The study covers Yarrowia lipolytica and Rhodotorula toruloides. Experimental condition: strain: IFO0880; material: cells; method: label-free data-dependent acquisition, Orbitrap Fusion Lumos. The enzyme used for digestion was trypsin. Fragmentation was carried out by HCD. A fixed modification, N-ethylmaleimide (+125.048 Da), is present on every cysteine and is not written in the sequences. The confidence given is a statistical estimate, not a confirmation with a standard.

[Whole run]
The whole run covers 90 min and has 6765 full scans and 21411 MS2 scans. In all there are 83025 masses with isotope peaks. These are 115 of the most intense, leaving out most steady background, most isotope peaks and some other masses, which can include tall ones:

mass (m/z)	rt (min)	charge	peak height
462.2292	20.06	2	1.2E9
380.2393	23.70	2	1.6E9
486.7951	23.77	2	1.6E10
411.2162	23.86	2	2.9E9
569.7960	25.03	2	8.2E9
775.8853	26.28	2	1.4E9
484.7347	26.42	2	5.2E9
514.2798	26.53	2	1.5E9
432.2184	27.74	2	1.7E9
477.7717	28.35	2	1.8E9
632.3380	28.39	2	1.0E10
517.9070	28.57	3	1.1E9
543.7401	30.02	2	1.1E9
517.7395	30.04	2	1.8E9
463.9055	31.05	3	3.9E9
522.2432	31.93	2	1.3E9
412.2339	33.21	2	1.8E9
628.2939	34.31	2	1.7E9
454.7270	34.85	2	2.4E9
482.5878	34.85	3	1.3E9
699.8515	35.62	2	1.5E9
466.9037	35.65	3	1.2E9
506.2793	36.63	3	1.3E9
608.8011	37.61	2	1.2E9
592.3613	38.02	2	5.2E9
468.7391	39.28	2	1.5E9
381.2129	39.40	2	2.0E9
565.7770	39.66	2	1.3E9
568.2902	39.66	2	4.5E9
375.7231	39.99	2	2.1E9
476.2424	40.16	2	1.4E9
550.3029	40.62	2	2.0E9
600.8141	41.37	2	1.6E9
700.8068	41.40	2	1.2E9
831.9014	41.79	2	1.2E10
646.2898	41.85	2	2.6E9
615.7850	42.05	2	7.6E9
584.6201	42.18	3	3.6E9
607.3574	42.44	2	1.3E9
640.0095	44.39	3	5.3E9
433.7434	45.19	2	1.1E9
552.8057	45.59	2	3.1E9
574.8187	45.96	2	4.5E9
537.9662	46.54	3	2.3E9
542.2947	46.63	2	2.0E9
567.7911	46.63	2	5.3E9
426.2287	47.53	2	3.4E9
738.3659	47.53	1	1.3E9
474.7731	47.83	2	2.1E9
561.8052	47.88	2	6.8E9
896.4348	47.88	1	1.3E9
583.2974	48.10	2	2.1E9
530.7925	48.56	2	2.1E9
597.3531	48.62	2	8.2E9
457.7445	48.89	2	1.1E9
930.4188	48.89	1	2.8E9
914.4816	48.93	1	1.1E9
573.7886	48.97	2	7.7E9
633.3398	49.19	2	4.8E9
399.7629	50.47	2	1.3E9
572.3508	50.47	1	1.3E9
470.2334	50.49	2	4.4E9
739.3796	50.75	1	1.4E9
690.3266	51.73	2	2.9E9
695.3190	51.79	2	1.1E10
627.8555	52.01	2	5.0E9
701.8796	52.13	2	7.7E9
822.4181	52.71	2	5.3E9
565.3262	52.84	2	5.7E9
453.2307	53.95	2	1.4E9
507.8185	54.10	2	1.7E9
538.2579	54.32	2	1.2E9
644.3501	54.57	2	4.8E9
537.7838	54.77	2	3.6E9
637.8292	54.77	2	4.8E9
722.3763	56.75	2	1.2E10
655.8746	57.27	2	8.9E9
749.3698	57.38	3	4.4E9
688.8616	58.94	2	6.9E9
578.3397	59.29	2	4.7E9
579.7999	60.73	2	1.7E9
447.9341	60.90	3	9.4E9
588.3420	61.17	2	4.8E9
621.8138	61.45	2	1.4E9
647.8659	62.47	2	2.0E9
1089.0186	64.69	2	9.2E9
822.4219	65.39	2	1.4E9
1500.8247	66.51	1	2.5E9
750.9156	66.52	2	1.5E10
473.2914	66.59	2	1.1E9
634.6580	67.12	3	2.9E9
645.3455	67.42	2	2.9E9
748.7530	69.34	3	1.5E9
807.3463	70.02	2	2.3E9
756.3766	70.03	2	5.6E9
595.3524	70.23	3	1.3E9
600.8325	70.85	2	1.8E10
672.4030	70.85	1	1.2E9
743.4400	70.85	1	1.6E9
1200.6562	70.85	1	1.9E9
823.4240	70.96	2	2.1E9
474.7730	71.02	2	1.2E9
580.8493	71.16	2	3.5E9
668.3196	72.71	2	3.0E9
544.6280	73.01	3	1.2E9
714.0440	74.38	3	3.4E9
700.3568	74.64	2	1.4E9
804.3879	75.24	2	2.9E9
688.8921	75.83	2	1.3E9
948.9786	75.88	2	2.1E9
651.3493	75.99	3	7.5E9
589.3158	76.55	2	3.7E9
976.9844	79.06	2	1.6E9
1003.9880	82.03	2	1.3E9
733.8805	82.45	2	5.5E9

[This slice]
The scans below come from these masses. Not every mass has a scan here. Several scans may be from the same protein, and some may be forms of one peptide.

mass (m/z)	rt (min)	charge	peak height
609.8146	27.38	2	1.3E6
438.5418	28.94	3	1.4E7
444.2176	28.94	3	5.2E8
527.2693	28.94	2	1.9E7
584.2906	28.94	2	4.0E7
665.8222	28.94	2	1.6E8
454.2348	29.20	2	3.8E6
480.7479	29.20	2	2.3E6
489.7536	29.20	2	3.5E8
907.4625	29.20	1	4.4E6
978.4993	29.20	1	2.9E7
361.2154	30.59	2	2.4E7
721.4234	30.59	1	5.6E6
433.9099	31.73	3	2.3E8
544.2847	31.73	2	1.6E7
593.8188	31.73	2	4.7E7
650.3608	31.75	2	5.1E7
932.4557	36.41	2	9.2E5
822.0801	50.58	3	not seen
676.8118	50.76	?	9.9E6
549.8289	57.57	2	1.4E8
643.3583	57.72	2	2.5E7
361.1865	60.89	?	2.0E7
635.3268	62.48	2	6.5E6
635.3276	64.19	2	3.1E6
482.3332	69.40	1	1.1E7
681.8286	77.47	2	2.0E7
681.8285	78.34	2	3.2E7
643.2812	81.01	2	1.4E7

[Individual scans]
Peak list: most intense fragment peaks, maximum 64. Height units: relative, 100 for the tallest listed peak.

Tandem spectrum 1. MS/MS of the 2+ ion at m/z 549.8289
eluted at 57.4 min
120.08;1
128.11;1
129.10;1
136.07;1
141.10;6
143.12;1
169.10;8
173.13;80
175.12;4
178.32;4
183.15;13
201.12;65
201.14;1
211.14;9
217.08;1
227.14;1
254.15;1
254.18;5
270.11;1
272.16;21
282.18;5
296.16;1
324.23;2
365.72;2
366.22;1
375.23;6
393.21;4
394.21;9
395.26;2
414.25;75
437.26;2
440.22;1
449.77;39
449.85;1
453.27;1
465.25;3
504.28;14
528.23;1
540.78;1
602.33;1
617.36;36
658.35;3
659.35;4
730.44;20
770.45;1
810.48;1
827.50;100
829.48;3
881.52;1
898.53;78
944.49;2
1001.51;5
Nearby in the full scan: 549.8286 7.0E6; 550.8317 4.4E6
Interpretation: TVAPILETVR
P(correct): 99%
Source protein: BY PROTMAP: gi|342320670|gb|EGU12609.1| Proteophosphoglycan ppg4 [Rhodotorula glutinis ATCC 204091] (FGENESH: predicted gene_1.681, A0A0K3C8L8)
Assignments: y1+ = 175.12, y3+ = 375.23, y4+ = 504.28, y5+ = 617.36, y6+ = 730.44, y6++ = 365.72, y7+ = 827.50, y7++ = 414.25, y8+ = 898.53, y8++ = 449.77, b2+ = 201.12, b3+ = 272.16, b3-H2O+ = 254.15, a2+ = 173.13, int. AP-CO = 141.10, int. AP = 169.10, int. PI-CO = 183.15, int. PI = 211.14, int. API = 282.18, int. PIL = 324.23, int. APIL = 395.26, int. PILE = 453.27

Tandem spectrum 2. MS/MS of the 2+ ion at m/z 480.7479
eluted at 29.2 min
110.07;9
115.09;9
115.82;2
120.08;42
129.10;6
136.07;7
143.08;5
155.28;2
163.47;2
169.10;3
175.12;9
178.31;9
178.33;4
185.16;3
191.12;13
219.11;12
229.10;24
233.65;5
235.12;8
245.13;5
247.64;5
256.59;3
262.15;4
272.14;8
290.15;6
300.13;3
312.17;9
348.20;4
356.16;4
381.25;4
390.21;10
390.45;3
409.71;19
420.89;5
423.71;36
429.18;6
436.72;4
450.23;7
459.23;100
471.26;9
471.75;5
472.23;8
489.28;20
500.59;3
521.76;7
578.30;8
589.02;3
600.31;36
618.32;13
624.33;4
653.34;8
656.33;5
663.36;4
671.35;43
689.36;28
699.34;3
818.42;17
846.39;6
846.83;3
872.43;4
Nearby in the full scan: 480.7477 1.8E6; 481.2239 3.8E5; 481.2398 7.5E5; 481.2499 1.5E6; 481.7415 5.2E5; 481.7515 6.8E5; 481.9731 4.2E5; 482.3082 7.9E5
Interpretation: AAFAE[Dehydrated]VQSR
P(correct): 85%
Source protein: BY PROTMAP: gi|342320670|gb|EGU12609.1| Proteophosphoglycan ppg4 [Rhodotorula glutinis ATCC 204091] (FGENESH: predicted gene_1.681, A0A0K3C8L8)
Assignments: y1+ = 175.12, y2+ = 262.15, y3+ = 390.21, y4+ = 489.28, y5+ = 600.31, y6+ = 671.35, y7+ = 818.42, y7++ = 409.71, b2+ = 143.08, b3+ = 290.15, b7+ = 699.34, y2-NH3+ = 245.13, y4-H2O+ = 471.26, y6-H2O+ = 653.34, y8-NH3+ = 872.43, y8-NH3++ = 436.72, b3-H2O+ = 272.14, a2+ = 115.09, p-H2O++ = 471.75, p-NH3++ = 472.23, int. AF-CO = 191.12, int. AF = 219.11, immonium F = 120.08

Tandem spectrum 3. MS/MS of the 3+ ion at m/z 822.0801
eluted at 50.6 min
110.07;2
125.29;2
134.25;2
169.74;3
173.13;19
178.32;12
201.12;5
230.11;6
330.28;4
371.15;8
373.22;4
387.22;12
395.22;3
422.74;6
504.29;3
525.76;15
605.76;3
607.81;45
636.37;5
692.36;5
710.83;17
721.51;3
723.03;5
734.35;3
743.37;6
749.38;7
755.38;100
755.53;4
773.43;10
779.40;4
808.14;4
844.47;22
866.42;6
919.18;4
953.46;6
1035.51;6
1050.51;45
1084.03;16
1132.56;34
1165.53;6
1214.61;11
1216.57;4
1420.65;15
Interpretation: SIPPSIQIHAPSADPSSSTSQTQK
P(correct): 90%
Source protein: RNA polymerase Rpc34 subunit-domain containing protein (FGENESH: predicted gene_3.663, A0A0K3CGR5)
Assignments: y6+ = 692.36, y7+ = 779.40, y8+ = 866.42, y9+ = 953.46, y10+ = 1050.51, y10++ = 525.76, y11+ = 1165.53, y14+ = 1420.65, y14++ = 710.83, y20++ = 1035.51, y21++ = 1084.03, y21+++ = 723.03, y22++ = 1132.56, y22+++ = 755.38, b2+ = 201.12, a2+ = 173.13, int. QT = 230.11, int. PSAD = 371.15, int. PPSIQI = 636.37, immonium H = 110.07

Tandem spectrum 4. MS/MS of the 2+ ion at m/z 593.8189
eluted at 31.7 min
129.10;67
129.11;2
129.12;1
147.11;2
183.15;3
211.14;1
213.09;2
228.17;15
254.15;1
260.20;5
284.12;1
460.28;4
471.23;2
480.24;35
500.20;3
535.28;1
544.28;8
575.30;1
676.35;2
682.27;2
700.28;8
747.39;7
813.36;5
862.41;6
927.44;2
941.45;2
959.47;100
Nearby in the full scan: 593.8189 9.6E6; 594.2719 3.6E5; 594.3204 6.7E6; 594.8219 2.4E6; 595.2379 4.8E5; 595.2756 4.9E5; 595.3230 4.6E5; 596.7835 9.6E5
Interpretation: VKPDATDAEIK
P(correct): 99%
Source protein: BY PROTMAP: gi|342320670|gb|EGU12609.1| Proteophosphoglycan ppg4 [Rhodotorula glutinis ATCC 204091] (FGENESH: predicted gene_1.681, A0A0K3C8L8)
Assignments: y1+ = 147.11, y2+ = 260.20, y4+ = 460.28, y5+ = 575.30, y6+ = 676.35, y7+ = 747.39, y8+ = 862.41, y9+ = 959.47, y9++ = 480.24, y10++ = 544.28, b2+ = 228.17, b9+ = 927.44, y1-H2O+ = 129.10, y9-H2O+ = 941.45, y9-H2O++ = 471.23, y10-H2O++ = 535.28, b2-NH3+ = 211.14, int. PD = 213.09, int. PDA = 284.12, int. PDATD = 500.20

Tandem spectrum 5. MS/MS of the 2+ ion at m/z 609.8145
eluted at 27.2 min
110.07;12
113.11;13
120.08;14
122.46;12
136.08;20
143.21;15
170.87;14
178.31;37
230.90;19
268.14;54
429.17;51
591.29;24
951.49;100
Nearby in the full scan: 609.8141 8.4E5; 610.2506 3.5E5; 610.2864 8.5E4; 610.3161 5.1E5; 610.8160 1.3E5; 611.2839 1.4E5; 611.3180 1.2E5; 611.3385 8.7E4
Interpretation: [Gln->pyro-Glu]-QRPVPPEAGER
P(correct): 60%
Source protein: Cell division control protein 42 (FGENESH: predicted gene_7.353, A0A061BLP8), if the peptide is right
Assignments: y9+ = 951.49, b2+ = 268.14

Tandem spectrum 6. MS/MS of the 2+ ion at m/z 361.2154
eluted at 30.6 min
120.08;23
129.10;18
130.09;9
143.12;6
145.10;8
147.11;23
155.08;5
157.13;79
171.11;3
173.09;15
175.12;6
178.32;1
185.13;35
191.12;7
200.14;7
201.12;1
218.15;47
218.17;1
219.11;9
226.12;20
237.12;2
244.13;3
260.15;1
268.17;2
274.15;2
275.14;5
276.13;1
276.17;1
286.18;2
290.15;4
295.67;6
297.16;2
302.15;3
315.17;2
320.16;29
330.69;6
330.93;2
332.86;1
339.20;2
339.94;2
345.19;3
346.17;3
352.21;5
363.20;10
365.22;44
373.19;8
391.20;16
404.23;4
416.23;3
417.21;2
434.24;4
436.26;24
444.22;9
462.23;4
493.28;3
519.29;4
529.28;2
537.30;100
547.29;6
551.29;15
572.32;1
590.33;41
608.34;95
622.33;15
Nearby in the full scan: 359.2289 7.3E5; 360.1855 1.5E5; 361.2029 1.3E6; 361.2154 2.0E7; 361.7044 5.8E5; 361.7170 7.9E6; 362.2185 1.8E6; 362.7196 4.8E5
Interpretation: LATAFAK
P(correct): 99%
Source protein: BY PROTMAP: gi|342320670|gb|EGU12609.1| Proteophosphoglycan ppg4 [Rhodotorula glutinis ATCC 204091] (FGENESH: predicted gene_1.681, A0A0K3C8L8)
Assignments: y1+ = 147.11, y2+ = 218.15, y3+ = 365.22, y4+ = 436.26, y5+ = 537.30, y6+ = 608.34, b2+ = 185.13, b3+ = 286.18, y1-H2O+ = 129.10, y1-NH3+ = 130.09, y2-H2O+ = 200.14, y2-NH3+ = 201.12, y5-H2O+ = 519.29, y5-H2O++ = 260.15, y6-H2O+ = 590.33, y6-H2O++ = 295.67, b3-H2O+ = 268.17, b4-H2O+ = 339.20, a2+ = 157.13, p-H2O++ = 352.21, int. AT-CO = 145.10, int. AT-H2O = 155.08, int. AT = 173.09, int. AF-CO = 191.12, int. AF = 219.11, int. ATA-H2O = 226.12, int. ATA = 244.13, int. AFA = 290.15, int. TAF-H2O = 302.15, int. TAF = 320.16, int. ATAF = 391.20, immonium F = 120.08

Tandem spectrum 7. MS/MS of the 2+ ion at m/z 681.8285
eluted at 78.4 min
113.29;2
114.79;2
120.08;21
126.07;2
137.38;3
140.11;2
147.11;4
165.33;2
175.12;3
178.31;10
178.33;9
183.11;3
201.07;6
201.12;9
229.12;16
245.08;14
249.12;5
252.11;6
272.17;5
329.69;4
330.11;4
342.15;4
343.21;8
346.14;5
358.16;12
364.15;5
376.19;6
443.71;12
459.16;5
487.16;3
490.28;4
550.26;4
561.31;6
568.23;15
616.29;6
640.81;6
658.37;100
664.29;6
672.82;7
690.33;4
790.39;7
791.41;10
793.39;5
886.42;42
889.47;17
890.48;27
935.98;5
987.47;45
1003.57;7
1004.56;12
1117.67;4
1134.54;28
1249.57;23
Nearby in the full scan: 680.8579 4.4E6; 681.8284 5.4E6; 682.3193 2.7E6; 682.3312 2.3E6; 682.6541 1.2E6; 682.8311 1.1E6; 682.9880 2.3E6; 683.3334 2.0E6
Interpretation: IDFTCPAFAPR
P(correct): 99%
Source protein: BY PROTMAP: gi|342320670|gb|EGU12609.1| Proteophosphoglycan ppg4 [Rhodotorula glutinis ATCC 204091] (FGENESH: predicted gene_1.681, A0A0K3C8L8)
Assignments: y1+ = 175.12, y2+ = 272.17, y3+ = 343.21, y4+ = 490.28, y5+ = 561.31, y6+ = 658.37, y6++ = 329.69, y7+ = 886.42, y7++ = 443.71, y8+ = 987.47, y9+ = 1134.54, y10+ = 1249.57, b2+ = 229.12, b3+ = 376.19, y10-H2O++ = 616.29, a2+ = 201.12, p-H2O++ = 672.82, int. FT = 249.12, int. TC = 330.11, int. DFT-H2O = 346.14, int. DFT = 364.15, immonium F = 120.08

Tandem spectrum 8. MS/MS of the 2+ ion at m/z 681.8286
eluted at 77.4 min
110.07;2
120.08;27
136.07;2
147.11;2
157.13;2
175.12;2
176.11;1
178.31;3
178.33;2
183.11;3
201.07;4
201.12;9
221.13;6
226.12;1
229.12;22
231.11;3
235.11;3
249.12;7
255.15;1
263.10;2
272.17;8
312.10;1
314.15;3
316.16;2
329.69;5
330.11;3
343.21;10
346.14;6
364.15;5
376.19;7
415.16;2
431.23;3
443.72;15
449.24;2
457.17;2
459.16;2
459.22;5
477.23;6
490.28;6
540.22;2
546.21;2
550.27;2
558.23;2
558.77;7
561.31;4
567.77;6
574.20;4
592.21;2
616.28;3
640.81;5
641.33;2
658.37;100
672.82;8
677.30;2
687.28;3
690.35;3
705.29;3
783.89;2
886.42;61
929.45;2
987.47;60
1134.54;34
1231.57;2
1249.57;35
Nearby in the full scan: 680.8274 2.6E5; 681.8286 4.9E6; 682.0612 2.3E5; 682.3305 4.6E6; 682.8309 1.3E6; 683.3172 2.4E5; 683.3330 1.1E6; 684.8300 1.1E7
The same precursor as scan 7. The peaks in common include scan 7's y5+, y6+, y6++, y7+, y7++, y8+, y9+ and y10+.
Interpretation: IDFTCPAFAPR
P(correct): 99%
Source protein: BY PROTMAP: gi|342320670|gb|EGU12609.1| Proteophosphoglycan ppg4 [Rhodotorula glutinis ATCC 204091] (FGENESH: predicted gene_1.681, A0A0K3C8L8)
Assignments: y1+ = 175.12, y2+ = 272.17, y3+ = 343.21, y4+ = 490.28, y5+ = 561.31, y6+ = 658.37, y6++ = 329.69, y7+ = 886.42, y7++ = 443.72, y8+ = 987.47, y9+ = 1134.54, y9++ = 567.77, y10+ = 1249.57, b2+ = 229.12, b3+ = 376.19, b4+ = 477.23, b5+ = 705.29, y2-NH3+ = 255.15, y9-H2O++ = 558.77, y10-H2O++ = 616.28, b4-H2O+ = 459.22, b5-H2O+ = 687.28, a2+ = 201.12, a4+ = 449.24, a5+ = 677.30, p-H2O++ = 672.82, int. FT-CO = 221.13, int. FT-H2O = 231.11, int. DF-CO = 235.11, int. FT = 249.12, int. DF = 263.10, int. TC-H2O = 312.10, int. PAF = 316.16, int. TC = 330.11, int. DFT-H2O = 346.14, int. DFT = 364.15, int. DFTC = 592.21, immonium F = 120.08

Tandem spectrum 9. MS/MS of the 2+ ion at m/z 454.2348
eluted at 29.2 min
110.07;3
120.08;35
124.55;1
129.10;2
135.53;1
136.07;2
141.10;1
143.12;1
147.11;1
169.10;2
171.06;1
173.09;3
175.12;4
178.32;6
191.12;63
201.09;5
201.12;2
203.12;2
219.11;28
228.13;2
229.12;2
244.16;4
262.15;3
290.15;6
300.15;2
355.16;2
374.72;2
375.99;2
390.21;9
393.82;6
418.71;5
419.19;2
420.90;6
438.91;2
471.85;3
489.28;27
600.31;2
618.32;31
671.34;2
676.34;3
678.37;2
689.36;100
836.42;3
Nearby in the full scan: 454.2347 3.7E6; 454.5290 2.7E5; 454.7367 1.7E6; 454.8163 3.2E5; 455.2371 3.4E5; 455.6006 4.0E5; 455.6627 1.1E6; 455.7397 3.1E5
Compared with scan 2, this peptide measures about 53.03 Da lighter. The two peak together, so the shorter may have broken off the longer in the ion source. Shared peaks include that scan's y1+, y2+, y3+ and y4+. Shifted by that mass: that scan's y6+ to 618.32 (y5+ here).
Interpretation: AFAEVQSR
P(correct): 99%
Source protein: BY PROTMAP: gi|342320670|gb|EGU12609.1| Proteophosphoglycan ppg4 [Rhodotorula glutinis ATCC 204091] (FGENESH: predicted gene_1.681, A0A0K3C8L8)
Assignments: y1+ = 175.12, y2+ = 262.15, y3+ = 390.21, y4+ = 489.28, y5+ = 618.32, y6+ = 689.36, y7+ = 836.42, y7++ = 418.71, b2+ = 219.11, b3+ = 290.15, b4+ = 419.19, y5-H2O+ = 600.31, y6-H2O+ = 671.34, a2+ = 191.12, int. AE-CO = 173.09, int. AE = 201.09, int. EV-CO = 201.12, int. VQ = 228.13, int. EV = 229.12, int. AEV = 300.15, immonium F = 120.08

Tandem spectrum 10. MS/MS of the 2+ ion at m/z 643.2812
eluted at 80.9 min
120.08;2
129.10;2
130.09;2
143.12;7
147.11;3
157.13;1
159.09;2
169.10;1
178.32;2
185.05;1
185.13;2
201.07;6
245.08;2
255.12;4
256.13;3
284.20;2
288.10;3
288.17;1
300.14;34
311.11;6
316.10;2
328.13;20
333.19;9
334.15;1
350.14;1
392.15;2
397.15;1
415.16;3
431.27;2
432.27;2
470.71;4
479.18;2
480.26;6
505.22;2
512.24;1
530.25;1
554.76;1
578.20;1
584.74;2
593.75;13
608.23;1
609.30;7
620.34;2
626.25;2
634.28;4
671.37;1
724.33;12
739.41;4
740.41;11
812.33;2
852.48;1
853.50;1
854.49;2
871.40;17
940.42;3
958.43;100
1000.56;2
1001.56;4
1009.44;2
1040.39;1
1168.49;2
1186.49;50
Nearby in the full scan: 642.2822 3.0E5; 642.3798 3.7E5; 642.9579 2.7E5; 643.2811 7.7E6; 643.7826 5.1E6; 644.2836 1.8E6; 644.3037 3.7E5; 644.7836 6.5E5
Interpretation: VCSFDEFWK
P(correct): 99%
Source protein: BY PROTMAP: gi|342320670|gb|EGU12609.1| Proteophosphoglycan ppg4 [Rhodotorula glutinis ATCC 204091] (FGENESH: predicted gene_1.681, A0A0K3C8L8)
Assignments: y1+ = 147.11, y2+ = 333.19, y3+ = 480.26, y4+ = 609.30, y5+ = 724.33, y6+ = 871.40, y7+ = 958.43, y8+ = 1186.49, y8++ = 593.75, b2+ = 328.13, b3+ = 415.16, y1-H2O+ = 129.10, y1-NH3+ = 130.09, y7-H2O+ = 940.42, y7-H2O++ = 470.71, y8-H2O+ = 1168.49, y8-H2O++ = 584.74, b3-H2O+ = 397.15, a2+ = 300.14, p-H2O++ = 634.28, int. DE = 245.08, int. CS-CO = 288.10, int. CS = 316.10, int. FW = 334.15, int. SFD = 350.14, int. FDE = 392.15, int. SFDE = 479.18, immonium F = 120.08, immonium W = 159.09

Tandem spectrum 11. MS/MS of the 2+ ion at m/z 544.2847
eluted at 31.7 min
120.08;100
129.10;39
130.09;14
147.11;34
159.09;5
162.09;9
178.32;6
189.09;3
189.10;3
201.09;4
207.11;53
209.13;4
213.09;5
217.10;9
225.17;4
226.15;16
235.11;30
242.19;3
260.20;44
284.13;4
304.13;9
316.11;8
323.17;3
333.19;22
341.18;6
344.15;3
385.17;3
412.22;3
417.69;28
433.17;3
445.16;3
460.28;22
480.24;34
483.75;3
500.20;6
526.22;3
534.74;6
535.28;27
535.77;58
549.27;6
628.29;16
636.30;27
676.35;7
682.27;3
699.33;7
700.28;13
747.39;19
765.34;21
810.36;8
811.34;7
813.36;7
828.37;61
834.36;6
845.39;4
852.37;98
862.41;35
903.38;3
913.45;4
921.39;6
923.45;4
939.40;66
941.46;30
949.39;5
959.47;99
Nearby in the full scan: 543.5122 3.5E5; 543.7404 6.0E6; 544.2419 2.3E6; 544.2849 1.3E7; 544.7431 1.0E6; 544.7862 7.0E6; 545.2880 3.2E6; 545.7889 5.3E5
Compared with scan 4, the neutral mass is about 99.07 Da lighter. The two peak together, so the shorter may have broken off the longer in the ion source. Recurring here: that scan's y1+, y2+, y4+, y6+, y7+, y8+, y9+ and y9++. Shifted by that mass: scan 4's b9+ to 828.37 (b8+ here).
Interpretation: KPDATDAEIK
P(correct): 99%
Source protein: BY PROTMAP: gi|342320670|gb|EGU12609.1| Proteophosphoglycan ppg4 [Rhodotorula glutinis ATCC 204091] (FGENESH: predicted gene_1.681, A0A0K3C8L8)
Assignments: y1+ = 147.11, y2+ = 260.20, y4+ = 460.28, y6+ = 676.35, y7+ = 747.39, y8+ = 862.41, y9+ = 959.47, y9++ = 480.24, b2+ = 226.15, b3+ = 341.18, b4+ = 412.22, b6+ = 628.29, b7+ = 699.33, b8+ = 828.37, b9+ = 941.46, y1-H2O+ = 129.10, y1-NH3+ = 130.09, y2-H2O+ = 242.19, y8-NH3+ = 845.39, b2-NH3+ = 209.13, b3-H2O+ = 323.17, b8-H2O+ = 810.36, b8-NH3+ = 811.34, b9-H2O+ = 923.45, p-H2O++ = 535.28, p-NH3++ = 535.77, int. AE = 201.09, int. PD = 213.09, int. PDA = 284.13, int. DAE = 316.11, int. PDAT = 385.17, int. PDATD = 500.20

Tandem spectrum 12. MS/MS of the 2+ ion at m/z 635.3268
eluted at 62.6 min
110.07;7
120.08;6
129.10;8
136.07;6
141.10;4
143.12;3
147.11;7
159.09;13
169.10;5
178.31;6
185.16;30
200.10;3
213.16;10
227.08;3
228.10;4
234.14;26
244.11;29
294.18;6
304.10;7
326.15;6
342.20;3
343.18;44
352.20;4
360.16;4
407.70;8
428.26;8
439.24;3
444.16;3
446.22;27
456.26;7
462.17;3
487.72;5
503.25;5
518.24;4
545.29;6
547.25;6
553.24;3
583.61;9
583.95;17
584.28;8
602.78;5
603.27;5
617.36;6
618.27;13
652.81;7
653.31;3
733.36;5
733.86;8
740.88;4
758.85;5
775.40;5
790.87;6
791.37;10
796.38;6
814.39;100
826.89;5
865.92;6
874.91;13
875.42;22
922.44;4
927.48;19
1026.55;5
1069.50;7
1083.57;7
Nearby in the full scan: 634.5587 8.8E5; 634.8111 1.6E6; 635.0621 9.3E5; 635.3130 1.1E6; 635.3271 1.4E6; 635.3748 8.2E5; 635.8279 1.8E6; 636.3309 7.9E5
Interpretation: WGVIPVDGDSPK
P(correct): 99%
Source protein: a variant or close relative of BY PROTMAP: gi|342320670|gb|EGU12609.1| Proteophosphoglycan ppg4 [Rhodotorula glutinis ATCC 204091] (FGENESH: predicted gene_1.681, A0A0K3C8L8)
Assignments: y1+ = 147.11, y4+ = 446.22, y5+ = 503.25, y6+ = 618.27, y8+ = 814.39, y8++ = 407.70, y9+ = 927.48, y10+ = 1026.55, y11+ = 1083.57, b2+ = 244.11, b3+ = 343.18, b4+ = 456.26, y1-H2O+ = 129.10, y8-H2O+ = 796.38, a4+ = 428.26, int. VI-CO = 185.16, int. VI = 213.16, immonium W = 159.09

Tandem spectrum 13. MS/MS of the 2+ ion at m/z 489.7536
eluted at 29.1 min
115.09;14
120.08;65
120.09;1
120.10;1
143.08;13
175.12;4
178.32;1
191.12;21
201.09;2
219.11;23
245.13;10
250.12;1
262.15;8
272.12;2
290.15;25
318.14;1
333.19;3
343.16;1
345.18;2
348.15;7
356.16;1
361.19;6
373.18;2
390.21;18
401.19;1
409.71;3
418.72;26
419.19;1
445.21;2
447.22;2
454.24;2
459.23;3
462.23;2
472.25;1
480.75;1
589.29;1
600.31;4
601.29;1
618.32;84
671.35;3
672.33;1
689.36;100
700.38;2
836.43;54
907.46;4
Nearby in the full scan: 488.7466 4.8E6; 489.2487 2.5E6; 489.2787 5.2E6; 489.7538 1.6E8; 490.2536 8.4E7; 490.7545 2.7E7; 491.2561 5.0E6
Compared with scan 2, this peptide measures about 18.01 Da heavier. The peaks in common include that scan's b2+, b3+, y1+, y2+ and y3+. Shifted by that mass, divided by the ion's charge: scan 2's y5+ to 618.32, y6+ to 689.36, y7+ to 836.43, y7++ to 418.72.
Interpretation: AAFAEVQSR
P(correct): 99%
Source protein: BY PROTMAP: gi|342320670|gb|EGU12609.1| Proteophosphoglycan ppg4 [Rhodotorula glutinis ATCC 204091] (FGENESH: predicted gene_1.681, A0A0K3C8L8)
Assignments: y1+ = 175.12, y2+ = 262.15, y3+ = 390.21, y5+ = 618.32, y6+ = 689.36, y6++ = 345.18, y7+ = 836.43, y7++ = 418.72, y8+ = 907.46, y8++ = 454.24, b2+ = 143.08, b3+ = 290.15, b4+ = 361.19, b6+ = 589.29, y2-NH3+ = 245.13, y3-NH3+ = 373.18, y4-NH3+ = 472.25, y5-H2O+ = 600.31, y5-NH3+ = 601.29, y6-H2O+ = 671.35, y6-NH3+ = 672.33, y7-H2O++ = 409.71, a2+ = 115.09, a4+ = 333.19, p-H2O++ = 480.75, int. AF-CO = 191.12, int. AE = 201.09, int. AF = 219.11, int. FAE = 348.15, int. AFAE = 419.19, int. FAEV = 447.22, immonium F = 120.08

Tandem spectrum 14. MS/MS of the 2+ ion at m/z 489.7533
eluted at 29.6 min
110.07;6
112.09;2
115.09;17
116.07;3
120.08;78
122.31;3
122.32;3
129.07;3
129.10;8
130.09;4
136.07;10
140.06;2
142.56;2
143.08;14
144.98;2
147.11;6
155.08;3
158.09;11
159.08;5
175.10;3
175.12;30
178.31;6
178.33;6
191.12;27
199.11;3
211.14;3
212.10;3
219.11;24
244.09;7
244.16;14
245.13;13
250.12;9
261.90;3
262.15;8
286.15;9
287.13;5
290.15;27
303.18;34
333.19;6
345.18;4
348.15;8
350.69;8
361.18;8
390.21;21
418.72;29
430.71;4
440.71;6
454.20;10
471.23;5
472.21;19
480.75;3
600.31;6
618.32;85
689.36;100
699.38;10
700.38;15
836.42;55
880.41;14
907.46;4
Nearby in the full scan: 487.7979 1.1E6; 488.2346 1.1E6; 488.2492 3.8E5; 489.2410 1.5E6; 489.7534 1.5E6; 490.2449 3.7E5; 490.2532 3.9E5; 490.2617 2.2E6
Same precursor as scan 13 and at about the same time. The peaks in common include that scan's y2+, y3+, y5+, y6+, y6++, y7+, y7++ and y8+.
Interpretation: AAFAEVQSR
P(correct): 99%
Source protein: BY PROTMAP: gi|342320670|gb|EGU12609.1| Proteophosphoglycan ppg4 [Rhodotorula glutinis ATCC 204091] (FGENESH: predicted gene_1.681, A0A0K3C8L8)
Assignments: y1+ = 175.12, y2+ = 262.15, y3+ = 390.21, y5+ = 618.32, y6+ = 689.36, y6++ = 345.18, y7+ = 836.42, y7++ = 418.72, y8+ = 907.46, b2+ = 143.08, b3+ = 290.15, b4+ = 361.18, y1-NH3+ = 158.09, y2-NH3+ = 245.13, y5-H2O+ = 600.31, b5-H2O+ = 472.21, a2+ = 115.09, a4+ = 333.19, p-H2O++ = 480.75, int. AF-CO = 191.12, int. AF = 219.11, int. FAE = 348.15, immonium R-NH3 = 112.09, immonium F = 120.08

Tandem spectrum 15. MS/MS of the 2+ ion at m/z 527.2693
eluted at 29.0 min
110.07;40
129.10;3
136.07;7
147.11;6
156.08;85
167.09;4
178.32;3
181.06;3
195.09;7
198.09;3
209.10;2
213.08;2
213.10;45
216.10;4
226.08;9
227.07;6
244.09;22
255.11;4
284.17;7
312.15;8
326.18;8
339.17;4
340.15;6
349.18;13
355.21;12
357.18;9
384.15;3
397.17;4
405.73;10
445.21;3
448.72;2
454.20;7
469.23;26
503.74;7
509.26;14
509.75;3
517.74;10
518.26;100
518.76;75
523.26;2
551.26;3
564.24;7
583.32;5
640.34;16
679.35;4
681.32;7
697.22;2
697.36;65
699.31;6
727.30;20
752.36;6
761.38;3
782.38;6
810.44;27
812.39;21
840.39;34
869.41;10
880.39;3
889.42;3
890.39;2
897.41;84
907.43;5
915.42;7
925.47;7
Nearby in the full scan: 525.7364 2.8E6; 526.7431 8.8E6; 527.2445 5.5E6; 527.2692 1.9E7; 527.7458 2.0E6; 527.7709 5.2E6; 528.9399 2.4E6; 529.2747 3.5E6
Interpretation: QDIGGIDAHK
P(correct): 99%
Source protein: RHTO0S08e06458g1_1 (RHTO0S_08e06458g, A0A061B1X1)
Assignments: y1+ = 147.11, y2+ = 284.17, y3+ = 355.21, y5+ = 583.32, y6+ = 640.34, y7+ = 697.36, y7++ = 349.18, y8+ = 810.44, y8++ = 405.73, y9+ = 925.47, b2+ = 244.09, b3+ = 357.18, y1-H2O+ = 129.10, y7-H2O+ = 679.35, b2-H2O+ = 226.08, b2-NH3+ = 227.07, b3-H2O+ = 339.17, b3-NH3+ = 340.15, b4-NH3+ = 397.17, b7-H2O+ = 681.32, b9-H2O+ = 889.42, b9-NH3+ = 890.39, b9-H2O++ = 445.21, a2+ = 216.10, p-H2O++ = 518.26, p-NH3++ = 518.76, int. AH = 209.10, immonium H = 110.07

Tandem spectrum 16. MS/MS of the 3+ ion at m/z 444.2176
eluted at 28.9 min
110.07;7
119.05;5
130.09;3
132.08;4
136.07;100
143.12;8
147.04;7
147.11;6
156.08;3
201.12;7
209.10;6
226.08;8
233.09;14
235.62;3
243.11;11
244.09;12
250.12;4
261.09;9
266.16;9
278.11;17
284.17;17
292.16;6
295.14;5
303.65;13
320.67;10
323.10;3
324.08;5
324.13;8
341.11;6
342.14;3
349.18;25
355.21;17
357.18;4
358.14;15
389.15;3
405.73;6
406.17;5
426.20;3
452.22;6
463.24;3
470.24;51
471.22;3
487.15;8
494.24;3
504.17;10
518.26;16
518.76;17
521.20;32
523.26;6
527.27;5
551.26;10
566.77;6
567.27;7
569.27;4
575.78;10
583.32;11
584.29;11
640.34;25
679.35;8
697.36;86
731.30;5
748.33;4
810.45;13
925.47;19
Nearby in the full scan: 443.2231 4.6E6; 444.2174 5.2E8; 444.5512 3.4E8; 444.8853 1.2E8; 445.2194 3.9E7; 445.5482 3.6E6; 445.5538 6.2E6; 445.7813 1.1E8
Against scan 15, the neutral mass is about 277.11 Da heavier. The two peak together, so the shorter may have broken off the longer in the ion source. Shared peaks include that scan's y3+, y5+, y6+, y7+, y7++, y8+, y8++ and y9+. Shifted by that mass: scan 15's b2+ to 521.20 (b4+ here).
Interpretation: YNQDIGGIDAHK
P(correct): 99%
Source protein: RHTO0S08e06458g1_1 (RHTO0S_08e06458g, A0A061B1X1)
Assignments: y1+ = 147.11, y2+ = 284.17, y3+ = 355.21, y4+ = 470.24, y4++ = 235.62, y5+ = 583.32, y5++ = 292.16, y6+ = 640.34, y6++ = 320.67, y7+ = 697.36, y7++ = 349.18, y8+ = 810.45, y8++ = 405.73, y9+ = 925.47, y9++ = 463.24, y10++ = 527.27, y11++ = 584.29, b2+ = 278.11, b3+ = 406.17, b4+ = 521.20, b7+ = 748.33, y1-NH3+ = 130.09, y2-H2O+ = 266.16, y4-H2O+ = 452.22, y7-H2O+ = 679.35, y10-H2O++ = 518.26, y10-NH3++ = 518.76, y11-NH3++ = 575.78, b2-NH3+ = 261.09, b3-NH3+ = 389.15, b4-NH3+ = 504.17, b7-NH3+ = 731.30, a2+ = 250.12, int. AH = 209.10, int. NQ = 243.11, int. QD = 244.09, int. DAH = 324.13, int. QDI = 357.18, int. NQD = 358.14, int. NQDI = 471.22, immonium H = 110.07, immonium Y = 136.07

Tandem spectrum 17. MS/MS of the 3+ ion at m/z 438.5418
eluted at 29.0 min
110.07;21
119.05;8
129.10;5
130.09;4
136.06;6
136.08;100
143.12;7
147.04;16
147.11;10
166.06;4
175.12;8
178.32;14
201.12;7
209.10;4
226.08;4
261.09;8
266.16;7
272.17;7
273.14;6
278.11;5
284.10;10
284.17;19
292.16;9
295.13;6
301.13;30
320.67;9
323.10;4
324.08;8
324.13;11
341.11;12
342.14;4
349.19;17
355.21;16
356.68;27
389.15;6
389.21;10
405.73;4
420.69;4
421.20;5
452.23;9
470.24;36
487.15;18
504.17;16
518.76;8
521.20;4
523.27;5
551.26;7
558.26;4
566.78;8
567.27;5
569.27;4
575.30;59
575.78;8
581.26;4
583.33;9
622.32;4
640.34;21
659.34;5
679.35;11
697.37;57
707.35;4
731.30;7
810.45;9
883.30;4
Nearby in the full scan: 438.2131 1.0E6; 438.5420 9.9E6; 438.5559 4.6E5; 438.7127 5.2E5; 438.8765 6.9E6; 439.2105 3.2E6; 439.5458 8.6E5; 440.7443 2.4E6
Against scan 16, this peptide measures about 17.03 Da lighter. Recurring here: that scan's y5+, y5++, y6+, y6++, y7+, y7++, y8+ and y8++. Shifted by that mass, divided by the ion's charge: scan 16's b3+ to 389.15, b4+ to 504.17, b7+ to 731.30, y10++ to 518.76, y11++ to 575.78.
Interpretation: YNQ[Ammonia-loss]DIGGIDAHK
P(correct): 70%
Source protein: RHTO0S08e06458g1_1 (RHTO0S_08e06458g, A0A061B1X1), if the peptide is right
Assignments: y1+ = 147.11, y2+ = 284.17, y3+ = 355.21, y4+ = 470.24, y5+ = 583.33, y5++ = 292.16, y6+ = 640.34, y6++ = 320.67, y7+ = 697.37, y7++ = 349.19, y8+ = 810.45, y8++ = 405.73, y10++ = 518.76, y11++ = 575.78, b2+ = 278.11, b3+ = 389.15, b4+ = 504.17, b7+ = 731.30, y1-H2O+ = 129.10, y1-NH3+ = 130.09, y2-H2O+ = 266.16, y4-H2O+ = 452.23, y6-H2O+ = 622.32, y7-H2O+ = 679.35, y11-H2O++ = 566.78, y11-NH3++ = 567.27, b2-NH3+ = 261.09, b4-NH3+ = 487.15, int. AH = 209.10, int. NQ[Ammonia-loss] = 226.08, int. DAH = 324.13, int. NQ[Ammonia-loss]D = 341.11, immonium H = 110.07, immonium Y = 136.08

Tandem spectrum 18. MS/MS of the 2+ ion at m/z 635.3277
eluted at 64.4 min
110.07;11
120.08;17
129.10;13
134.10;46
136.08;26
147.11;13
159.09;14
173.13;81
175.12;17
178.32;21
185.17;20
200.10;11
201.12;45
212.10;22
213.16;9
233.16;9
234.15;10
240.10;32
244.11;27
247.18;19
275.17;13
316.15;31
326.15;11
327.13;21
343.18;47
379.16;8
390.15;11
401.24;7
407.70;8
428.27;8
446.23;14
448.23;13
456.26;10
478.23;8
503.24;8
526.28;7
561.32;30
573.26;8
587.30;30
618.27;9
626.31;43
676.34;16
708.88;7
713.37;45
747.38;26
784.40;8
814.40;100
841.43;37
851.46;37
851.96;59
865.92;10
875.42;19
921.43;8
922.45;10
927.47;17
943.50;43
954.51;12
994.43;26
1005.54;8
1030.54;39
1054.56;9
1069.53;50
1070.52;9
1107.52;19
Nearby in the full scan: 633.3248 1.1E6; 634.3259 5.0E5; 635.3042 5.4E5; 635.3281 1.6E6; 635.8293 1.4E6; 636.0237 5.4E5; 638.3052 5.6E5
Same precursor as scan 12, but 2 min later. Shared peaks include that scan's b3+, b4+, y1+, y4+, y6+, y8+, y8++ and y9+.
Interpretation: WGVIPVDGDSPK
P(correct): 98%
Source protein: a variant or close relative of BY PROTMAP: gi|342320670|gb|EGU12609.1| Proteophosphoglycan ppg4 [Rhodotorula glutinis ATCC 204091] (FGENESH: predicted gene_1.681, A0A0K3C8L8)
Assignments: y1+ = 147.11, y4+ = 446.23, y6+ = 618.27, y8+ = 814.40, y8++ = 407.70, y9+ = 927.47, b2+ = 244.11, b3+ = 343.18, b4+ = 456.26, y1-H2O+ = 129.10, a4+ = 428.27, immonium W = 159.09

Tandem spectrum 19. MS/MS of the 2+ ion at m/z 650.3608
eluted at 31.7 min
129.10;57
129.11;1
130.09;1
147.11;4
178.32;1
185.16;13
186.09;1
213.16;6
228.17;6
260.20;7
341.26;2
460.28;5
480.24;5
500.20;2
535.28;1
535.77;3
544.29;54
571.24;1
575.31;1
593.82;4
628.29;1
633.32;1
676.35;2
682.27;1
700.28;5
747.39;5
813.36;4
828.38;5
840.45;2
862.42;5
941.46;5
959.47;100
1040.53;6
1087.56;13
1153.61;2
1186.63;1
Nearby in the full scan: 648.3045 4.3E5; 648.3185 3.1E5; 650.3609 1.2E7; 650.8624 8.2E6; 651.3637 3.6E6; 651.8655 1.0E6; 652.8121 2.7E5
Against scan 4, this peptide measures about 113.08 Da heavier. The two peak together, so the shorter may have broken off the longer in the ion source. Recurring here: that scan's y4+, y5+, y6+, y7+, y8+, y9+, y9++ and y10++. Moved by the same mass: that scan's b2+ to 341.26 (b3+ here), b9+ to 1040.53 (b10+ here).
Interpretation: IVKPDATDAEIK
P(correct): 99%
Source protein: BY PROTMAP: gi|342320670|gb|EGU12609.1| Proteophosphoglycan ppg4 [Rhodotorula glutinis ATCC 204091] (FGENESH: predicted gene_1.681, A0A0K3C8L8)
Assignments: y1+ = 147.11, y2+ = 260.20, y4+ = 460.28, y5+ = 575.31, y6+ = 676.35, y7+ = 747.39, y8+ = 862.42, y9+ = 959.47, y9++ = 480.24, y10+ = 1087.56, y10++ = 544.29, y11+ = 1186.63, y11++ = 593.82, b2+ = 213.16, b3+ = 341.26, b8+ = 840.45, b10+ = 1040.53, b11+ = 1153.61, y1-H2O+ = 129.10, y1-NH3+ = 130.09, y9-H2O+ = 941.46, y10-H2O++ = 535.28, y10-NH3++ = 535.77, a2+ = 185.16, int. VK = 228.17, int. PDATD = 500.20, int. PDATDA = 571.24

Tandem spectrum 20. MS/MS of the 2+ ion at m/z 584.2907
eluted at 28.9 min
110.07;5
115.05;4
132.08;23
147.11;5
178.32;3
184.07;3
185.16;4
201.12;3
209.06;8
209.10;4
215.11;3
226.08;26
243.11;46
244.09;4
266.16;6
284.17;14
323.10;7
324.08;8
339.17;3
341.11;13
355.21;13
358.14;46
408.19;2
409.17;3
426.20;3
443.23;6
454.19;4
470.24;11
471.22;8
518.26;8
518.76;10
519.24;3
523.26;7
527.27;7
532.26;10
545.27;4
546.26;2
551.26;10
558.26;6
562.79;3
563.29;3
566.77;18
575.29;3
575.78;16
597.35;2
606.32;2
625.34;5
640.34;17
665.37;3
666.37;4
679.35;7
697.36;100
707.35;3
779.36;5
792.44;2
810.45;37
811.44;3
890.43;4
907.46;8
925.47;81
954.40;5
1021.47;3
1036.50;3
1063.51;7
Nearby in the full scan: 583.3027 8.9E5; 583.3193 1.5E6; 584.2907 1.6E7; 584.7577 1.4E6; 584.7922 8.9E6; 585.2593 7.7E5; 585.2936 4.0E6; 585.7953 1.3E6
Against scan 15, this peptide measures about 114.04 Da heavier. The two peak together, so the shorter may have broken off the longer in the ion source. Shared peaks include scan 15's y1+, y2+, y3+, y6+, y7+, y8+ and y9+. Shifted by that mass: scan 15's b2+ to 358.14 (b3+ here), b3+ to 471.22 (b4+ here).
Interpretation: NQDIGGIDAHK
P(correct): 99%
Source protein: RHTO0S08e06458g1_1 (RHTO0S_08e06458g, A0A061B1X1)
Assignments: y1+ = 147.11, y2+ = 284.17, y3+ = 355.21, y4+ = 470.24, y6+ = 640.34, y7+ = 697.36, y8+ = 810.45, y9+ = 925.47, y10++ = 527.27, b2+ = 243.11, b3+ = 358.14, b4+ = 471.22, b10+ = 1021.47, y2-H2O+ = 266.16, y7-H2O+ = 679.35, y8-H2O+ = 792.44, y9-H2O+ = 907.46, y10-NH3+ = 1036.50, y10-H2O++ = 518.26, y10-NH3++ = 518.76, b2-NH3+ = 226.08, b3-NH3+ = 341.11, b4-NH3+ = 454.19, a2+ = 215.11, a4+ = 443.23, p-H2O++ = 575.29, p-NH3++ = 575.78, int. GG = 115.05, int. AH = 209.10, int. QD = 244.09, immonium H = 110.07

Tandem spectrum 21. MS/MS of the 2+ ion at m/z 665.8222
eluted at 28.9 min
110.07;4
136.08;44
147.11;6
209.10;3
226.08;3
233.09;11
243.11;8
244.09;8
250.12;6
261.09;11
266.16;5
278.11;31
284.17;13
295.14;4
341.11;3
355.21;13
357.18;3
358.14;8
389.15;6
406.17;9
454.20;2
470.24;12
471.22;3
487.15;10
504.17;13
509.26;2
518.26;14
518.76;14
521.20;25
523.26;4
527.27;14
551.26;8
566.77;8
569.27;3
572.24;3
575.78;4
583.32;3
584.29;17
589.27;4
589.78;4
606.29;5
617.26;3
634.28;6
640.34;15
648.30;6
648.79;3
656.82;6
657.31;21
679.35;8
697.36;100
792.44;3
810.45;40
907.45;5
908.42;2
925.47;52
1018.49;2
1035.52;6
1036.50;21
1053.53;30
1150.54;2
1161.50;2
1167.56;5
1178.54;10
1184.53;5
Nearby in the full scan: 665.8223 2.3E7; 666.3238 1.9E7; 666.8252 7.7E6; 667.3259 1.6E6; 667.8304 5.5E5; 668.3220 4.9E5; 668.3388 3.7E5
Same neutral mass as scan 16, at another charge and at about the same time. Recurring here: scan 16's y4+, y5+, y6+, y7+, y8+, y9+, y10++ and y11++.
Interpretation: YNQDIGGIDAHK
P(correct): 99%
Source protein: RHTO0S08e06458g1_1 (RHTO0S_08e06458g, A0A061B1X1)
Assignments: y1+ = 147.11, y2+ = 284.17, y3+ = 355.21, y4+ = 470.24, y5+ = 583.32, y6+ = 640.34, y7+ = 697.36, y8+ = 810.45, y9+ = 925.47, y10+ = 1053.53, y10++ = 527.27, y11++ = 584.29, b2+ = 278.11, b3+ = 406.17, b4+ = 521.20, b5+ = 634.28, b11+ = 1184.53, y2-H2O+ = 266.16, y7-H2O+ = 679.35, y8-H2O+ = 792.44, y10-H2O+ = 1035.52, y10-NH3+ = 1036.50, y10-H2O++ = 518.26, y10-NH3++ = 518.76, y11-NH3++ = 575.78, b2-NH3+ = 261.09, b3-NH3+ = 389.15, b4-NH3+ = 504.17, b5-NH3+ = 617.26, a2+ = 250.12, a5+ = 606.29, p-H2O++ = 656.82, p-NH3++ = 657.31, int. AH = 209.10, int. NQ = 243.11, int. QD = 244.09, int. QDI = 357.18, int. NQD = 358.14, int. NQDI = 471.22, immonium H = 110.07, immonium Y = 136.08

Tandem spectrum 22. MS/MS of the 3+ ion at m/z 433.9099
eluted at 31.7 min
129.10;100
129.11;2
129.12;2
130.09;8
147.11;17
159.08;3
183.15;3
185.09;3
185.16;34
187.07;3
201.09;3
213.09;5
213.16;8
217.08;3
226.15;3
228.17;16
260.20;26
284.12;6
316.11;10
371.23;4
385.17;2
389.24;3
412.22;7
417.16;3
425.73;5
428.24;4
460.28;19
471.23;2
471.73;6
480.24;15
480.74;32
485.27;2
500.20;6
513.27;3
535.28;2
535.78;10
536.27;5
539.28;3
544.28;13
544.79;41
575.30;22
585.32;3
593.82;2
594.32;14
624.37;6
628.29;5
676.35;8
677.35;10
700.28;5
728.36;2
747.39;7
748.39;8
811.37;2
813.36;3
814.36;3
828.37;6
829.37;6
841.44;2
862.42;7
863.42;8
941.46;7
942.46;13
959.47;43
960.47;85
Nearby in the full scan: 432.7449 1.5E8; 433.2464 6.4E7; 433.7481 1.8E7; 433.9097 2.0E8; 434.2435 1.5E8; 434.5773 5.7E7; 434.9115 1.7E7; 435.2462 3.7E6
The same neutral mass as scan 19, at another charge and at about the same time. The peaks in common include that scan's y5+, y6+, y7+, y8+, y9+, y9++, y10++ and y11++.
Interpretation: IVKPDATDAEIK
P(correct): 99%
Source protein: BY PROTMAP: gi|342320670|gb|EGU12609.1| Proteophosphoglycan ppg4 [Rhodotorula glutinis ATCC 204091] (FGENESH: predicted gene_1.681, A0A0K3C8L8)
Assignments: y1+ = 147.11, y2+ = 260.20, y3+ = 389.24, y4+ = 460.28, y5+ = 575.30, y6+ = 676.35, y7+ = 747.39, y8+ = 862.42, y9+ = 959.47, y9++ = 480.24, y10++ = 544.28, y11++ = 593.82, b2+ = 213.16, b6+ = 624.37, y1-H2O+ = 129.10, y1-NH3+ = 130.09, y3-H2O+ = 371.23, y9-H2O+ = 941.46, y9-H2O++ = 471.23, y10-H2O++ = 535.28, a2+ = 185.16, int. DA-CO = 159.08, int. PD-CO = 185.09, int. DA = 187.07, int. AE = 201.09, int. PD = 213.09, int. TD = 217.08, int. KP = 226.15, int. VK = 228.17, int. PDA = 284.12, int. DAE = 316.11, int. PDAT = 385.17, int. KPDA = 412.22, int. TDAE = 417.16, int. PDATD = 500.20, y8+ isotope = 863.42

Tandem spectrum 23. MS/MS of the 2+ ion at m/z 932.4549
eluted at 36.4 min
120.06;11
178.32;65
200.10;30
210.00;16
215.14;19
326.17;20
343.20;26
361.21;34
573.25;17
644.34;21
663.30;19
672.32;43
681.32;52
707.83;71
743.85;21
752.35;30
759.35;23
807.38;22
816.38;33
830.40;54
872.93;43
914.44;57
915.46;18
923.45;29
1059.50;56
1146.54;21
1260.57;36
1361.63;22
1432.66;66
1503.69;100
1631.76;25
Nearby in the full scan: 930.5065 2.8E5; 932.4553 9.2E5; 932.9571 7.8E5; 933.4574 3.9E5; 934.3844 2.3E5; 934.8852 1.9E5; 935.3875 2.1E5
Interpretation: RLASTDDATQSNTAAQLT
P(correct): 99%
Source protein: BY PROTMAP: gi|342320670|gb|EGU12609.1| Proteophosphoglycan ppg4 [Rhodotorula glutinis ATCC 204091] (FGENESH: predicted gene_1.681, A0A0K3C8L8)
Assignments: y1+ = 120.06, y3+ = 361.21, b6+ = 644.34, b7+ = 759.35, b8+ = 830.40, b10+ = 1059.50, b11+ = 1146.54, b12+ = 1260.57, b13+ = 1361.63, b13++ = 681.32, b14+ = 1432.66, b15+ = 1503.69, b15++ = 752.35, b16+ = 1631.76, b16++ = 816.38, b17++ = 872.93, y2-H2O+ = 215.14, y3-H2O+ = 343.20, y9-H2O+ = 915.46, b13-H2O++ = 672.32, b14-H2O++ = 707.83, b15-NH3++ = 743.85, b16-H2O++ = 807.38, p-H2O++ = 923.45, int. AQ = 200.10

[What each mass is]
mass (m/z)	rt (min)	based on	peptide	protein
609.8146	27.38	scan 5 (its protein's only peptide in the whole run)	[Gln->pyro-Glu]-QRPVPPEAGER (uncertain)	Cell division control protein 42 (A0A061BLP8), if the peptide is right (rests on one peptide)
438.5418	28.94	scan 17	YNQ[Ammonia-loss]DIGGIDAHK (uncertain)	RHTO0S08e06458g1_1 (A0A061B1X1), if the peptide is right
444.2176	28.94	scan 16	YNQDIGGIDAHK	RHTO0S08e06458g1_1 (A0A061B1X1)
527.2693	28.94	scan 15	QDIGGIDAHK	RHTO0S08e06458g1_1 (A0A061B1X1)
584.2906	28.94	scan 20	NQDIGGIDAHK	RHTO0S08e06458g1_1 (A0A061B1X1)
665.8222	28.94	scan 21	YNQDIGGIDAHK	RHTO0S08e06458g1_1 (A0A061B1X1)
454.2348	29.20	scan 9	AFAEVQSR	BY PROTMAP: gi|342320670|gb|EGU12609.1| Proteophosphoglycan ppg4 [Rhodotorula glutinis ATCC 204091] (A0A0K3C8L8)
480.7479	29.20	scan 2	AAFAE[Dehydrated]VQSR	BY PROTMAP: gi|342320670|gb|EGU12609.1| Proteophosphoglycan ppg4 [Rhodotorula glutinis ATCC 204091] (A0A0K3C8L8)
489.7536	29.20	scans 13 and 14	AAFAEVQSR	BY PROTMAP: gi|342320670|gb|EGU12609.1| Proteophosphoglycan ppg4 [Rhodotorula glutinis ATCC 204091] (A0A0K3C8L8)
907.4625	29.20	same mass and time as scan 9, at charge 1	AFAEVQSR	BY PROTMAP: gi|342320670|gb|EGU12609.1| Proteophosphoglycan ppg4 [Rhodotorula glutinis ATCC 204091] (A0A0K3C8L8)
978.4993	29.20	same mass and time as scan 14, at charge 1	AAFAEVQSR	BY PROTMAP: gi|342320670|gb|EGU12609.1| Proteophosphoglycan ppg4 [Rhodotorula glutinis ATCC 204091] (A0A0K3C8L8)
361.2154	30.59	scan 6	LATAFAK	BY PROTMAP: gi|342320670|gb|EGU12609.1| Proteophosphoglycan ppg4 [Rhodotorula glutinis ATCC 204091] (A0A0K3C8L8)
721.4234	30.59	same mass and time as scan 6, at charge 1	LATAFAK	BY PROTMAP: gi|342320670|gb|EGU12609.1| Proteophosphoglycan ppg4 [Rhodotorula glutinis ATCC 204091] (A0A0K3C8L8)
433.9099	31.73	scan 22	IVKPDATDAEIK	BY PROTMAP: gi|342320670|gb|EGU12609.1| Proteophosphoglycan ppg4 [Rhodotorula glutinis ATCC 204091] (A0A0K3C8L8)
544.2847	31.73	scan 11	KPDATDAEIK	BY PROTMAP: gi|342320670|gb|EGU12609.1| Proteophosphoglycan ppg4 [Rhodotorula glutinis ATCC 204091] (A0A0K3C8L8)
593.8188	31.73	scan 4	VKPDATDAEIK	BY PROTMAP: gi|342320670|gb|EGU12609.1| Proteophosphoglycan ppg4 [Rhodotorula glutinis ATCC 204091] (A0A0K3C8L8)
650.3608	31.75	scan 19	IVKPDATDAEIK	BY PROTMAP: gi|342320670|gb|EGU12609.1| Proteophosphoglycan ppg4 [Rhodotorula glutinis ATCC 204091] (A0A0K3C8L8)
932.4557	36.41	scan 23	RLASTDDATQSNTAAQLT	BY PROTMAP: gi|342320670|gb|EGU12609.1| Proteophosphoglycan ppg4 [Rhodotorula glutinis ATCC 204091] (A0A0K3C8L8)
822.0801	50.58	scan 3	SIPPSIQIHAPSADPSSSTSQTQK	RNA polymerase Rpc34 subunit-domain containing protein (A0A0K3CGR5)
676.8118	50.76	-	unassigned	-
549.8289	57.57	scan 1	TVAPILETVR	BY PROTMAP: gi|342320670|gb|EGU12609.1| Proteophosphoglycan ppg4 [Rhodotorula glutinis ATCC 204091] (A0A0K3C8L8)
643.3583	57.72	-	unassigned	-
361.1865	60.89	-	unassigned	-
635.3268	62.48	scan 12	WGVIPVDGDSPK	a variant or close relative of BY PROTMAP: gi|342320670|gb|EGU12609.1| Proteophosphoglycan ppg4 [Rhodotorula glutinis ATCC 204091] (A0A0K3C8L8)
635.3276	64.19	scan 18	WGVIPVDGDSPK	a variant or close relative of BY PROTMAP: gi|342320670|gb|EGU12609.1| Proteophosphoglycan ppg4 [Rhodotorula glutinis ATCC 204091] (A0A0K3C8L8)
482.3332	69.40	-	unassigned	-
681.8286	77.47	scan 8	IDFTCPAFAPR	BY PROTMAP: gi|342320670|gb|EGU12609.1| Proteophosphoglycan ppg4 [Rhodotorula glutinis ATCC 204091] (A0A0K3C8L8)
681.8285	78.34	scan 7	IDFTCPAFAPR	BY PROTMAP: gi|342320670|gb|EGU12609.1| Proteophosphoglycan ppg4 [Rhodotorula glutinis ATCC 204091] (A0A0K3C8L8)
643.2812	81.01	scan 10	VCSFDEFWK	BY PROTMAP: gi|342320670|gb|EGU12609.1| Proteophosphoglycan ppg4 [Rhodotorula glutinis ATCC 204091] (A0A0K3C8L8)

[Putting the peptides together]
- Scans 1, 2, 4, 6, 7, 8, 9, 10, 11, 12, 13, 14, 18, 19, 22 and 23: 11 peptides of BY PROTMAP: gi|342320670|gb|EGU12609.1| Proteophosphoglycan ppg4 [Rhodotorula glutinis ATCC 204091] (FGENESH: predicted gene_1.681, A0A0K3C8L8) or of its close relatives.
- Scans 15, 16, 20 and 21: 3 peptides of RHTO0S08e06458g1_1 (RHTO0S_08e06458g, A0A061B1X1). These scans cover residues 64-75 of its 103 residues. Scan 17 may belong here too.